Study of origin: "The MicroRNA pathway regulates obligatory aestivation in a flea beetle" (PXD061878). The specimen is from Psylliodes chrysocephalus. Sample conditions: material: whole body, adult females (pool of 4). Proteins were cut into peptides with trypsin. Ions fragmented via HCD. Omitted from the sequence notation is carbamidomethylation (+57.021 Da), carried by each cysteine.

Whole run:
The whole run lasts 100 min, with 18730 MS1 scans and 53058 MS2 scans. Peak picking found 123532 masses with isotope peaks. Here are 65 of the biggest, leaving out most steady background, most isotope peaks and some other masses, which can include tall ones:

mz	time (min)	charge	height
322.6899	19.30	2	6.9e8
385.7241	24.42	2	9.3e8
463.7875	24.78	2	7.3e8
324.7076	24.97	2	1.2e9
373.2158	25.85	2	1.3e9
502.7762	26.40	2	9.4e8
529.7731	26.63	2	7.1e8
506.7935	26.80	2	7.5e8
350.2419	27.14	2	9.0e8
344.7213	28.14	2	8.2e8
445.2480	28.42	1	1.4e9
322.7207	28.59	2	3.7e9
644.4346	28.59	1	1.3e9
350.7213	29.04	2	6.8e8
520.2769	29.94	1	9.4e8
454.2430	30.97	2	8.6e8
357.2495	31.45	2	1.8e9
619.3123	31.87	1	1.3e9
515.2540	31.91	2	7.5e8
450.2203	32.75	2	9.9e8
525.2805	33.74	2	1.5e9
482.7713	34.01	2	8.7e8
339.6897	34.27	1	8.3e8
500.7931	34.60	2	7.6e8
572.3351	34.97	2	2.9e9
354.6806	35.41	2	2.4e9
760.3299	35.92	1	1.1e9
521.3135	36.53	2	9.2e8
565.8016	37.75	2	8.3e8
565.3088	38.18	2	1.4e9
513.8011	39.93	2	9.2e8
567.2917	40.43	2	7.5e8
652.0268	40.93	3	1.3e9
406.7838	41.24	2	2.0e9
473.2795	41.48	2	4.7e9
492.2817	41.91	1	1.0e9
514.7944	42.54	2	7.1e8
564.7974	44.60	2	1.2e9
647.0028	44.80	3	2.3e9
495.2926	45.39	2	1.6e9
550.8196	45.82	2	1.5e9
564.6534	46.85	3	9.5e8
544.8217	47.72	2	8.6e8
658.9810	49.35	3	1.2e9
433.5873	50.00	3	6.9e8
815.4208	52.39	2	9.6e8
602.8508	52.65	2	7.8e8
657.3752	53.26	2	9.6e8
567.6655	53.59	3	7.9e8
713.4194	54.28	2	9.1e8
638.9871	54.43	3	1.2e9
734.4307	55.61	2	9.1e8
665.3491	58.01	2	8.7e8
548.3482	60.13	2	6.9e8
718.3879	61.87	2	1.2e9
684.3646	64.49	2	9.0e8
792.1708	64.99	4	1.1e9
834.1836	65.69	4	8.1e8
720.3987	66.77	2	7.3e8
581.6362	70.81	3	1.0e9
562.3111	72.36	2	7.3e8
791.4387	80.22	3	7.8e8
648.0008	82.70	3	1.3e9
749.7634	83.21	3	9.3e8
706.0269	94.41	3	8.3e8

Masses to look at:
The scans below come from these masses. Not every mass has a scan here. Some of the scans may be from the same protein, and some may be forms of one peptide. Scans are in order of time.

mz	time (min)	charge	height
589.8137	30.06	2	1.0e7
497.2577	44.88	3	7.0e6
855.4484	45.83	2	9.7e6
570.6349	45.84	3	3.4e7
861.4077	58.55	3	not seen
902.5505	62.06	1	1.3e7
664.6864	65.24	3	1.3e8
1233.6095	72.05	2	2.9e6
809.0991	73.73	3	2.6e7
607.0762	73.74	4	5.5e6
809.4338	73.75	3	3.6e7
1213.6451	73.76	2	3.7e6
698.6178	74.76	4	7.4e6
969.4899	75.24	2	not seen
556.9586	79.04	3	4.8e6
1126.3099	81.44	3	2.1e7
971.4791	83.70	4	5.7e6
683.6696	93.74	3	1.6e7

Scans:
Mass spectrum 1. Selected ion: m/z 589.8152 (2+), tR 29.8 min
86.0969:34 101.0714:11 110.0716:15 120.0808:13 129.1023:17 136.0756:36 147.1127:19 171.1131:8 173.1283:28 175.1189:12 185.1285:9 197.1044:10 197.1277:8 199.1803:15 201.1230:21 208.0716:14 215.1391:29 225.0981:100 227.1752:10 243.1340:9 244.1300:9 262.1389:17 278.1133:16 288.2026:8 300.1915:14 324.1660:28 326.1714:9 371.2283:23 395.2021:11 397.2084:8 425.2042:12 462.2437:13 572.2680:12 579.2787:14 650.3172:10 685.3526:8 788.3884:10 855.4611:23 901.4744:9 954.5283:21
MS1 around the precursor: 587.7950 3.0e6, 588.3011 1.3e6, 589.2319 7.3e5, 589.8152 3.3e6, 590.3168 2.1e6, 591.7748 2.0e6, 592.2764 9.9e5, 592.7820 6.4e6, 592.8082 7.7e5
Marked peaks: 147.1127 -> y1+ +K, 262.1389 -> y2+ +D, 425.2042 -> y3+ +Y, 572.2680 -> y4+ +F, 685.3526 -> y5+ +L, 855.4611 -> y7+ +AV, 954.5283 -> y8+ +V, 225.0981 -> b2+ +SH, 324.1660 -> b3+ +V, 395.2021 -> b4+ +A, 129.1023 -> y1-H2O+, 244.1300 -> y2-H2O+, 197.1044 -> a2+, 171.1131 -> VA internal, 86.0969 -> imm L/I, 110.0716 -> imm H, 120.0808 -> imm F, 136.0756 -> imm Y
Best candidate: SHVAVLFYDK
Match probability: 99%
Also possible: -
Source protein: Thioredoxin domain-containing protein (PSYICH_LOCUS13822, A0A9P0DBS1)

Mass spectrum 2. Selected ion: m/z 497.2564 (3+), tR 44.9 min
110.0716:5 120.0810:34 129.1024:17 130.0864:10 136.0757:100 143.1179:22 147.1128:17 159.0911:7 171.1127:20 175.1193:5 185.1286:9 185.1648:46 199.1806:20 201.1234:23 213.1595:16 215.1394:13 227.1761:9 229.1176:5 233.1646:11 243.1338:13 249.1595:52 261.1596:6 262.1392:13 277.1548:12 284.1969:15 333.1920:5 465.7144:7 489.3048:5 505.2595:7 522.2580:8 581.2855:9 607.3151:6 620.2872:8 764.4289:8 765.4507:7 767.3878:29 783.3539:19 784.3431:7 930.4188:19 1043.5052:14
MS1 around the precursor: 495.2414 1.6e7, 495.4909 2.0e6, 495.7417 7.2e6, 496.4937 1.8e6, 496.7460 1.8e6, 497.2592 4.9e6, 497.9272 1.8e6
Marked peaks: 147.1128 -> y1+ +K, 262.1392 -> y2+ +D, 505.2595 -> y4+ +KD, 620.2872 -> y5+ +D, 783.3539 -> y6+ +Y, 930.4188 -> y7+ +F, 465.7144 -> y7++, 1043.5052 -> y8+ +L, 522.2580 -> y8++, 607.3151 -> y10++ +AV, 277.1548 -> b2+ +YL, 129.1024 -> y1-H2O+, 130.0864 -> y1-NH3+, 249.1595 -> a2+, 143.1179 -> AV-CO internal, 171.1127 -> AV internal, 185.1286 -> LA internal, 185.1648 -> VL-CO internal, 213.1595 -> VL internal, 233.1646 -> LF-CO internal, 261.1596 -> LF internal, 284.1969 -> LAV internal, 120.0810 -> imm F, 136.0757 -> imm Y
Best candidate: YLAVLFYDKDDK
Match probability: 99%
Also possible: -
Source protein: Thioredoxin domain-containing protein (PSYICH_LOCUS13822, A0A9P0DBS1)

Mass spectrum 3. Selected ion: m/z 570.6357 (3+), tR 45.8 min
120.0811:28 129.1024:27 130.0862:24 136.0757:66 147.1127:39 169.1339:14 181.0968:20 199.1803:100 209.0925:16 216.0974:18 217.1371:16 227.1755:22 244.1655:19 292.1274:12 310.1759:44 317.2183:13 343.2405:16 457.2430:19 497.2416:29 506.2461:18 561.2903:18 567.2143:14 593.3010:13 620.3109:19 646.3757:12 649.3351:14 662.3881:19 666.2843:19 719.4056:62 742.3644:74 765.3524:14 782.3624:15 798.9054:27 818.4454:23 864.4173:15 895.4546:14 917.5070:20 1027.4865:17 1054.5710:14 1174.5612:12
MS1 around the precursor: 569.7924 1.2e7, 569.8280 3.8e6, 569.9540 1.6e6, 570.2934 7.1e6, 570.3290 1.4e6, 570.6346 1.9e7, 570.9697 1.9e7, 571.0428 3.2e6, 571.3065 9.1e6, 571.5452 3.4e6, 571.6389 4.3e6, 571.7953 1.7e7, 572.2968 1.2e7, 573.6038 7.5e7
Marked peaks: 147.1127 -> y1+ +K, 310.1759 -> y2+ +Y, 457.2430 -> y3+ +F, 620.3109 -> y4+ +Y, 818.4454 -> y6+ +VV, 917.5070 -> y7+ +V, 1054.5710 -> y8+ +H, 649.3351 -> y10++ +NE, 742.3644 -> y12++ +GE, 798.9054 -> y13++ +L, 227.1755 -> b2+ +IL, 129.1024 -> y1-H2O+, 130.0862 -> y1-NH3+, 199.1803 -> a2+, 120.0811 -> imm F, 136.0757 -> imm Y
Best candidate: ILGENEHVVVYFYK
Match probability: 99%
Also possible: -
Source protein: Thioredoxin domain-containing protein (PSYICH_LOCUS13822, A0A9P0DBS1)

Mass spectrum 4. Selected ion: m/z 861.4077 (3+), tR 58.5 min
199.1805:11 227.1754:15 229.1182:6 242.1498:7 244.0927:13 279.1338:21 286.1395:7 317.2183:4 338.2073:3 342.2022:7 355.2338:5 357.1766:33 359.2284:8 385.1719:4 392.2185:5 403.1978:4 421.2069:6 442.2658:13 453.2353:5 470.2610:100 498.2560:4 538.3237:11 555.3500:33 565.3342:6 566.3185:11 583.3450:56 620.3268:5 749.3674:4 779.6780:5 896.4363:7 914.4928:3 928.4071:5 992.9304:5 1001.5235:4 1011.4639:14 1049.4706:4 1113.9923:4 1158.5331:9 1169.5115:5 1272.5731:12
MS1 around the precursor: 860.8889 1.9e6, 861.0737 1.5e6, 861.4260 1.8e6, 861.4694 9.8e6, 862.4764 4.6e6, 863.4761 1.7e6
Marked peaks: no ion series assigned
Best candidate: no reliable match

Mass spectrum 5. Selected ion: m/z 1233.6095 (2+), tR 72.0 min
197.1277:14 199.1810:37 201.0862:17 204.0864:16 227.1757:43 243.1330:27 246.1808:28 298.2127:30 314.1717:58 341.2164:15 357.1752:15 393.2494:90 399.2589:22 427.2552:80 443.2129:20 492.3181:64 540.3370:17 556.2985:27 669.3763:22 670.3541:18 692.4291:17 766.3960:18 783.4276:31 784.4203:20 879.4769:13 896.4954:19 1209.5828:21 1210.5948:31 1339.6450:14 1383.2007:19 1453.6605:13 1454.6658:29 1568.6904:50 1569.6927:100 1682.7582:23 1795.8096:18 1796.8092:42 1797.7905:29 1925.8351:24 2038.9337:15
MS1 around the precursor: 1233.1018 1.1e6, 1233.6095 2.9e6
Marked peaks: 246.1808 -> y2+ +VK, 393.2494 -> y3+ +F, 492.3181 -> y4+ +V, 692.4291 -> y6+ +SI, 1209.5828 -> y10+, 1453.6605 -> y12+ +DE, 1568.6904 -> y13+ +D, 1795.8096 -> y15+ +NI, 227.1757 -> b2+ +IL, 298.2127 -> b3+ +A, 427.2552 -> b4+ +E, 540.3370 -> b5+ +L, 669.3763 -> b6+ +E, 783.4276 -> b7+ +N, 896.4954 -> b8+ +I, 766.3960 -> b7-NH3+, 879.4769 -> b8-NH3+, 199.1810 -> a2+, 399.2589 -> a4+, 201.0862 -> AE internal, 243.1330 -> EL internal, 314.1717 -> LAE internal, 357.1752 -> LEN internal, 443.2129 -> AELE internal, 1210.5948 -> y10+ 13C, 1454.6658 -> y12+ 13C, 1569.6927 -> y13+ 13C, 1796.8092 -> y15+ 13C
Best candidate: ILAELENIDDECDQNSIVFVK as its M+2 isotope
Match probability: 65%
Also possible: ILAELENIDDECDQN(+0.98)SIVFVK as its M+1 isotope (prob. 20%); something else (prob. 15%)
The 1 Da shift has two readings: isotope or deamidation.
Source protein: Thioredoxin domain-containing protein (PSYICH_LOCUS13822, A0A9P0DBS1)

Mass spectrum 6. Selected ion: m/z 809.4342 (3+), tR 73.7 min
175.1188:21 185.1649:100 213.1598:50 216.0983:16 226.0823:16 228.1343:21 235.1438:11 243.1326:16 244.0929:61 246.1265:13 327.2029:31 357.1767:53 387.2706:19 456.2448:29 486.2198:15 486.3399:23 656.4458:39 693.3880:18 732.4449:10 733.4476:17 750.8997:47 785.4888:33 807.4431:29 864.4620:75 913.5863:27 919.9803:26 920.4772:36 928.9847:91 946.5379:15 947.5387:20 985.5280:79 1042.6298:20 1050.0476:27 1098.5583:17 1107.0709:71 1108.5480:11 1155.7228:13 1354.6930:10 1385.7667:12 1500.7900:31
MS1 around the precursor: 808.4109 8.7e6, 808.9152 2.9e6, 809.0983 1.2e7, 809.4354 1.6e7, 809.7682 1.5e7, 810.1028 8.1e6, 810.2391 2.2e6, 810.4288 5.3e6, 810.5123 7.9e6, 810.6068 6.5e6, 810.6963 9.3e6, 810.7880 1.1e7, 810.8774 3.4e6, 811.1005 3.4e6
Marked peaks: 175.1188 -> y1+ +R, 387.2706 -> y3+ +IV, 486.3399 -> y4+ +V, 656.4458 -> y6+ +GI, 785.4888 -> y7+ +E, 913.5863 -> y8+ +K, 1042.6298 -> y9+ +E, 1385.7667 -> y12+ +DDL, 693.3880 -> y12++, 1500.7900 -> y13+ +D, 750.8997 -> y13++, 807.4431 -> y14++ +I, 864.4620 -> y15++ +N, 928.9847 -> y16++ +E, 985.5280 -> y17++ +L, 1050.0476 -> y18++ +E, 1107.0709 -> y19++ +N, 213.1598 -> b2+ +VL, 327.2029 -> b3+ +N, 456.2448 -> b4+ +E, 919.9803 -> y16-H2O++, 920.4772 -> y16-NH3++, 1098.5583 -> y19-NH3++, 185.1649 -> a2+, 216.0983 -> NE-CO internal, 226.0823 -> NE-H2O internal, 228.1343 -> LN internal, 243.1326 -> EL internal, 244.0929 -> NE internal, 357.1767 -> LNE internal, 486.2198 -> NELE internal
Best candidate: VLNELENIDDDLEKEGIVIVR as its M+1 isotope
Match probability: 99%
Also possible: -
Source protein: Thioredoxin domain-containing protein (PSYICH_LOCUS13822, A0A9P0DBS1)

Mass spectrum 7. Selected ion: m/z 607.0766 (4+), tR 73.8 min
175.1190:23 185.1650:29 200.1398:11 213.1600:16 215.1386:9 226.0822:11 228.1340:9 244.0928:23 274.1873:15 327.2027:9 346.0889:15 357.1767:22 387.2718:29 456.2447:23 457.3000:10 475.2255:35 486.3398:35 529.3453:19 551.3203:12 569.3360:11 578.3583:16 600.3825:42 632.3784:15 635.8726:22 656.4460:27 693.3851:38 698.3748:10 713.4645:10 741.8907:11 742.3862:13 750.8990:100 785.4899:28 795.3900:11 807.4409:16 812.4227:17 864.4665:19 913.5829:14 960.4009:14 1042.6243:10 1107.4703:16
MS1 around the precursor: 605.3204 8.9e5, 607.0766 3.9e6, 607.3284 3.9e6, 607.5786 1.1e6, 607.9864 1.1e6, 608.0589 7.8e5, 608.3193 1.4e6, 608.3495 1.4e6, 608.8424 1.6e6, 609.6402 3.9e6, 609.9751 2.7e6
Marked peaks: 175.1190 -> y1+ +R, 274.1873 -> y2+ +V, 387.2718 -> y3+ +I, 486.3398 -> y4+ +V, 656.4460 -> y6+ +GI, 785.4899 -> y7+ +E, 913.5829 -> y8+ +K, 457.3000 -> y8++, 1042.6243 -> y9+ +E, 578.3583 -> y10++ +L, 635.8726 -> y11++ +D, 693.3851 -> y12++ +D, 750.8990 -> y13++ +D, 807.4409 -> y14++ +I, 864.4665 -> y15++ +N, 213.1600 -> b2+ +VL, 327.2027 -> b3+ +N, 456.2447 -> b4+ +E, 698.3748 -> b6+ +LE, 812.4227 -> b7+ +N, 741.8907 -> y13-H2O++, 742.3862 -> y13-NH3++, 551.3203 -> b5-H2O+, 795.3900 -> b7-NH3+, 185.1650 -> a2+, 200.1398 -> LN-CO internal, 226.0822 -> NE-H2O internal, 228.1340 -> LN internal, 244.0928 -> NE internal, 346.0889 -> DDD internal, 357.1767 -> LNE internal
Best candidate: VLNELENIDDDLEKEGIVIVR
Match probability: 99%
Also possible: -
Source protein: Thioredoxin domain-containing protein (PSYICH_LOCUS13822, A0A9P0DBS1)

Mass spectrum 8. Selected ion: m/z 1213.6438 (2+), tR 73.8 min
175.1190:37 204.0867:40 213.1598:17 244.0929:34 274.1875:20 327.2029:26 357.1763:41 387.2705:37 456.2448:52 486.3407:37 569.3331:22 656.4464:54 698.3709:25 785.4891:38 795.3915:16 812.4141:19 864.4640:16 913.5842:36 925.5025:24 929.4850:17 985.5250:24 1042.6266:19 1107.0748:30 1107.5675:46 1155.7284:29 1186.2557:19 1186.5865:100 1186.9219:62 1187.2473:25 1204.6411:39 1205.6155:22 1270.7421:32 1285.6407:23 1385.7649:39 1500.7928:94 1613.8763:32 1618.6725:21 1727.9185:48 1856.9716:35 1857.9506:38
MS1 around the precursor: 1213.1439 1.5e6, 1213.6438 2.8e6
Marked peaks: 175.1190 -> y1+ +R, 274.1875 -> y2+ +V, 387.2705 -> y3+ +I, 486.3407 -> y4+ +V, 656.4464 -> y6+ +GI, 785.4891 -> y7+ +E, 913.5842 -> y8+ +K, 1042.6266 -> y9+ +E, 1270.7421 -> y11+ +DL, 1385.7649 -> y12+ +D, 1500.7928 -> y13+ +D, 1613.8763 -> y14+ +I, 1727.9185 -> y15+ +N, 864.4640 -> y15++, 1856.9716 -> y16+ +E, 985.5250 -> y17++ +L, 1107.0748 -> y19++ +NE, 213.1598 -> b2+ +VL, 327.2029 -> b3+ +N, 456.2448 -> b4+ +E, 569.3331 -> b5+ +L, 698.3709 -> b6+ +E, 812.4141 -> b7+ +N, 925.5025 -> b8+ +I, 795.3915 -> b7-NH3+, 1204.6411 -> prec-NH3++, 244.0929 -> NE internal, 357.1763 -> LNE internal, 1107.5675 -> y19++ 13C
Best candidate: VLNELENIDDDLEKEGIVIVR as its M+1 isotope
Match probability: 99%
Also possible: -
Source protein: Thioredoxin domain-containing protein (PSYICH_LOCUS13822, A0A9P0DBS1)

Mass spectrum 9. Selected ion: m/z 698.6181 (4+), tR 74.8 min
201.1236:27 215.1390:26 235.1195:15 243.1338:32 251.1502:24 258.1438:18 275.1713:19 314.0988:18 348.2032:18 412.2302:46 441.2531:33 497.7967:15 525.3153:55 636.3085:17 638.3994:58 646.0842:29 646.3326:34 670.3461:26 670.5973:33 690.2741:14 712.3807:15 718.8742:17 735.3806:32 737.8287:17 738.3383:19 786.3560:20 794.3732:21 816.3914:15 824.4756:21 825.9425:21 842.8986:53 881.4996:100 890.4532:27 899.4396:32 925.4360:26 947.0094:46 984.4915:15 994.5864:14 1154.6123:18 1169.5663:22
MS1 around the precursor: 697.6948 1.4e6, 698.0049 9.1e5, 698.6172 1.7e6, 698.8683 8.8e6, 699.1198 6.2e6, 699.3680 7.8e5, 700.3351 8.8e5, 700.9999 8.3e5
Marked peaks: 275.1713 -> y2+ +QK, 412.2302 -> y3+ +H, 525.3153 -> y4+ +L, 638.3994 -> y5+ +L, 824.4756 -> y6+ +W, 881.4996 -> y7+ +G, 441.2531 -> y7++, 994.5864 -> y8+ +L, 497.7967 -> y8++, 646.0842 -> y21++++, 670.3461 -> y22++++ +P, 348.2032 -> b3+ +IPH, 925.4360 -> b8+, 1169.5663 -> b10+ +LM, 842.8986 -> b14++, 899.4396 -> b15++ +L, 984.4915 -> b17++ +LG, 258.1438 -> y2-NH3+, 735.3806 -> b6-H2O+, 215.1390 -> EL-CO internal, 235.1195 -> PH internal, 243.1338 -> EL internal, 251.1502 -> HL internal, 646.3326 -> y21++++ 13C, 670.5973 -> y22++++ 13C
Best candidate: IPHLYEGDLMKEEELLGWLLHQK
Match probability: 99%
Also possible: -
Source protein: Thioredoxin domain-containing protein (PSYICH_LOCUS13822, A0A9P0DBS1)

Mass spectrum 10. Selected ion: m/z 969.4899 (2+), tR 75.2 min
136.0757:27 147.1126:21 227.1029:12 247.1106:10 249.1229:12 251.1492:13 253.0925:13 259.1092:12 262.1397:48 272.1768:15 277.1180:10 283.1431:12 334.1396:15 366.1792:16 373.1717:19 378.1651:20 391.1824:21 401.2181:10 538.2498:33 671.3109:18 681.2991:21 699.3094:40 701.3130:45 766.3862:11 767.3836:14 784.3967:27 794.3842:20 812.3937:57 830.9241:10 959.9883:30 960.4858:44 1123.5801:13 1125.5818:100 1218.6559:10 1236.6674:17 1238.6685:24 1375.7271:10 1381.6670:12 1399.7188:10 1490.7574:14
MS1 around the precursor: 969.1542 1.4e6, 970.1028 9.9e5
Marked peaks: 147.1126 -> y1+ +K, 262.1397 -> y2+ +D, 391.1824 -> y3+ +E, 538.2498 -> y4+ +F, 701.3130 -> y5+ +Y, 1125.5818 -> y9+, 1238.6685 -> y10+ +L, 1375.7271 -> y11+ +H, 1490.7574 -> y12+ +D, 277.1180 -> b2+ +EF, 334.1396 -> b3+ +G, 699.3094 -> b6+ +IDH, 812.3937 -> b7+ +L, 1123.5801 -> b10+ +PTL, 1236.6674 -> b11+ +I, 1399.7188 -> b12+ +Y, 373.1717 -> y3-H2O+, 259.1092 -> b2-H2O+, 681.2991 -> b6-H2O+, 794.3842 -> b7-H2O+, 1218.6559 -> b11-H2O+, 249.1229 -> a2+, 671.3109 -> a6+, 784.3967 -> a7+, 959.9883 -> prec-H2O++, 251.1492 -> HL internal, 253.0925 -> DH internal, 366.1792 -> IDH internal, 136.0757 -> imm Y, 960.4858 -> prec-H2O++ 13C
Best candidate: EFGIDHLPTLIYFEDK as its M+1 isotope
Match probability: 99%
Also possible: -
Source protein: Thioredoxin domain-containing protein (PSYICH_LOCUS13822, A0A9P0DBS1)

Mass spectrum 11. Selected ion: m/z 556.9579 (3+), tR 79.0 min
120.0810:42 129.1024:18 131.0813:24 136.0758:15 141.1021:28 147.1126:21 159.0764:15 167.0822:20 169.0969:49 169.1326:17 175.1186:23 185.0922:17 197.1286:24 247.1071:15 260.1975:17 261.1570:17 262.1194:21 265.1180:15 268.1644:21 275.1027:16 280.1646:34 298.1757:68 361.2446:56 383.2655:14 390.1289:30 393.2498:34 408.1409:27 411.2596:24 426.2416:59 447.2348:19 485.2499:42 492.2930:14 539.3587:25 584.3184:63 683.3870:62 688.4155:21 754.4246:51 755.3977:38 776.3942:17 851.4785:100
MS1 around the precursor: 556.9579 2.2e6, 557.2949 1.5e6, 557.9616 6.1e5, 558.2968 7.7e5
Marked peaks: 175.1186 -> y1+ +R, 485.2499 -> y3+ +FY, 584.3184 -> y4+ +V, 683.3870 -> y5+ +V, 754.4246 -> y6+ +A, 851.4785 -> y7+ +P, 426.2416 -> y7++, 408.1409 -> b3+ +EYD, 275.1027 -> b2-H2O+, 390.1289 -> b3-H2O+, 265.1180 -> a2+, 141.1021 -> PA-CO internal, 167.0822 -> PS-H2O internal, 169.0969 -> PA internal, 185.0922 -> PS internal, 268.1644 -> PAV internal, 280.1646 -> LPS-H2O internal, 298.1757 -> LPS internal, 411.2596 -> LPSL internal, 120.0810 -> imm F, 136.0758 -> imm Y
Best candidate: EYDLPSLPAVVFYR
Match probability: 99%
Also possible: -
Source protein: Thioredoxin domain-containing protein (PSYICH_LOCUS13822, A0A9P0DBS1)

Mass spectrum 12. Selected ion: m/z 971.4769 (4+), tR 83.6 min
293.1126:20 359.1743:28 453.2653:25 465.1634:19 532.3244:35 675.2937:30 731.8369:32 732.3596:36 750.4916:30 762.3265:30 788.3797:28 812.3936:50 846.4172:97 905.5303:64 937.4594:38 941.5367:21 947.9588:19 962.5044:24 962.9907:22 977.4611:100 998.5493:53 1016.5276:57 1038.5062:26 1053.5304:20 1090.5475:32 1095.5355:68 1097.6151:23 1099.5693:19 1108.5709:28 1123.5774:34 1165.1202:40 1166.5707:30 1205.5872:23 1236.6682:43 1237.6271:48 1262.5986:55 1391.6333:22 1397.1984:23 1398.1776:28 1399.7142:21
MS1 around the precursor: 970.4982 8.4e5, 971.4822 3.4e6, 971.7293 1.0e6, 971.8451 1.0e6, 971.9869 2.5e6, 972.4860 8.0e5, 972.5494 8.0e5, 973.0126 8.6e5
Marked peaks: 846.4172 -> y7+, 977.4611 -> y8+ +M, 1090.5475 -> y9+ +L, 1205.5872 -> y10+ +D, 1262.5986 -> y11+ +G, 1391.6333 -> y12+ +E, 812.3936 -> b7+, 1123.5774 -> b10+ +PTL, 1236.6682 -> b11+ +I, 1399.7142 -> b12+ +Y, 1016.5276 -> b17++, 1108.5709 -> b19++ +PS, 1165.1202 -> b20++ +I, 1397.1984 -> b24++, 1038.5062 -> y18-NH3++, 1095.5355 -> y19-H2O++, 1099.5693 -> b19-H2O++, 1237.6271 -> b21-H2O++, 293.1126 -> YE internal, 359.1743 -> LMN internal, 465.1634 -> YEGD internal
Best candidate: EFGIDHLPTLIYFEDKIPSIYEGDLMNEDEVLK
Match probability: 90%
Also possible: -
Source protein: Thioredoxin domain-containing protein (PSYICH_LOCUS13822, A0A9P0DBS1)

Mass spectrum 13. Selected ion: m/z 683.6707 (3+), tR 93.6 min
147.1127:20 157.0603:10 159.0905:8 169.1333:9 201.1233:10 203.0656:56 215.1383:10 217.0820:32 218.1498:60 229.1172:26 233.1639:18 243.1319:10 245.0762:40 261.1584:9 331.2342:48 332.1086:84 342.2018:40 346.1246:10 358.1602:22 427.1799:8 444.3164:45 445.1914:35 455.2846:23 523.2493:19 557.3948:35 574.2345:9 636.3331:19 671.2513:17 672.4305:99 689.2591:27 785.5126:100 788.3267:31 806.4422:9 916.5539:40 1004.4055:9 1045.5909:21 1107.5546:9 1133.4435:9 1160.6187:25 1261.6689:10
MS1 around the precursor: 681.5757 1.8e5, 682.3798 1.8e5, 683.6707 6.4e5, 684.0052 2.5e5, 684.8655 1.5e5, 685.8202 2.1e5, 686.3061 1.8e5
Marked peaks: 147.1127 -> y1+ +K, 218.1498 -> y2+ +A, 331.2342 -> y3+ +I, 444.3164 -> y4+ +L, 557.3948 -> y5+ +I, 672.4305 -> y6+ +D, 785.5126 -> y7+ +L, 916.5539 -> y8+ +M, 1045.5909 -> y9+ +E, 1160.6187 -> y10+ +D, 1261.6689 -> y11+ +T, 203.0656 -> b2+ +SD, 332.1086 -> b3+ +E, 445.1914 -> b4+ +I, 574.2345 -> b5+ +E, 689.2591 -> b6+ +D, 788.3267 -> b7+ +V, 1004.4055 -> b9+ +TD, 1133.4435 -> b10+ +E, 201.1233 -> y2-NH3+, 427.1799 -> b4-H2O+, 671.2513 -> b6-H2O+, 215.1383 -> EI-CO internal, 217.0820 -> TD internal, 229.1172 -> LD internal, 243.1319 -> EI internal, 245.0762 -> DE internal, 342.2018 -> LDI internal, 346.1246 -> TDE internal, 358.1602 -> DEI internal, 455.2846 -> LDIL internal
Best candidate: SDEIEDVTDEMLDILIAK
Match probability: 99%
Also possible: -
Source protein: Thioredoxin domain-containing protein (PSYICH_LOCUS13822, A0A9P0DBS1)

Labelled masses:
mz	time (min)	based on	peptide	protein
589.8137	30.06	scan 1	SHVAVLFYDK	Thioredoxin domain-containing protein (A0A9P0DBS1)
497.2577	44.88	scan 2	YLAVLFYDKDDK	Thioredoxin domain-containing protein (A0A9P0DBS1)
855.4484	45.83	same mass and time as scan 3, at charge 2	ILGENEHVVVYFYK	Thioredoxin domain-containing protein (A0A9P0DBS1)
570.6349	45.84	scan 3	ILGENEHVVVYFYK	Thioredoxin domain-containing protein (A0A9P0DBS1)
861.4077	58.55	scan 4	not assigned	-
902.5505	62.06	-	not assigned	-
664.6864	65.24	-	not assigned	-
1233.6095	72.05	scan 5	ILAELENIDDECDQNSIVFVK as its M+2 isotope (uncertain)	Thioredoxin domain-containing protein (A0A9P0DBS1)
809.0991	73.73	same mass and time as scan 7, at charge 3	VLNELENIDDDLEKEGIVIVR	Thioredoxin domain-containing protein (A0A9P0DBS1)
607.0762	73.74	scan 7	VLNELENIDDDLEKEGIVIVR	Thioredoxin domain-containing protein (A0A9P0DBS1)
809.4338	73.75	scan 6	VLNELENIDDDLEKEGIVIVR as its M+1 isotope	Thioredoxin domain-containing protein (A0A9P0DBS1)
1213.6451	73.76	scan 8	VLNELENIDDDLEKEGIVIVR as its M+1 isotope	Thioredoxin domain-containing protein (A0A9P0DBS1)
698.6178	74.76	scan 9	IPHLYEGDLMKEEELLGWLLHQK	Thioredoxin domain-containing protein (A0A9P0DBS1)
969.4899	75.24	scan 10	EFGIDHLPTLIYFEDK as its M+1 isotope	Thioredoxin domain-containing protein (A0A9P0DBS1)
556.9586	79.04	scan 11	EYDLPSLPAVVFYR	Thioredoxin domain-containing protein (A0A9P0DBS1)
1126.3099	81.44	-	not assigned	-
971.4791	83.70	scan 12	EFGIDHLPTLIYFEDKIPSIYEGDLMNEDEVLK	Thioredoxin domain-containing protein (A0A9P0DBS1)
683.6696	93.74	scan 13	SDEIEDVTDEMLDILIAK	Thioredoxin domain-containing protein (A0A9P0DBS1)

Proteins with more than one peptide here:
- Scans 1, 2, 3, 5, 6, 7, 8, 9, 10, 11, 12 and 13: 10 peptides of Thioredoxin domain-containing protein (PSYICH_LOCUS13822, A0A9P0DBS1). These scans cover residues 463-480, 482-491, 499-519, 544-566, 588-599, 604-624, 633-665, 797-810 and 848-861 of its 1681 residues.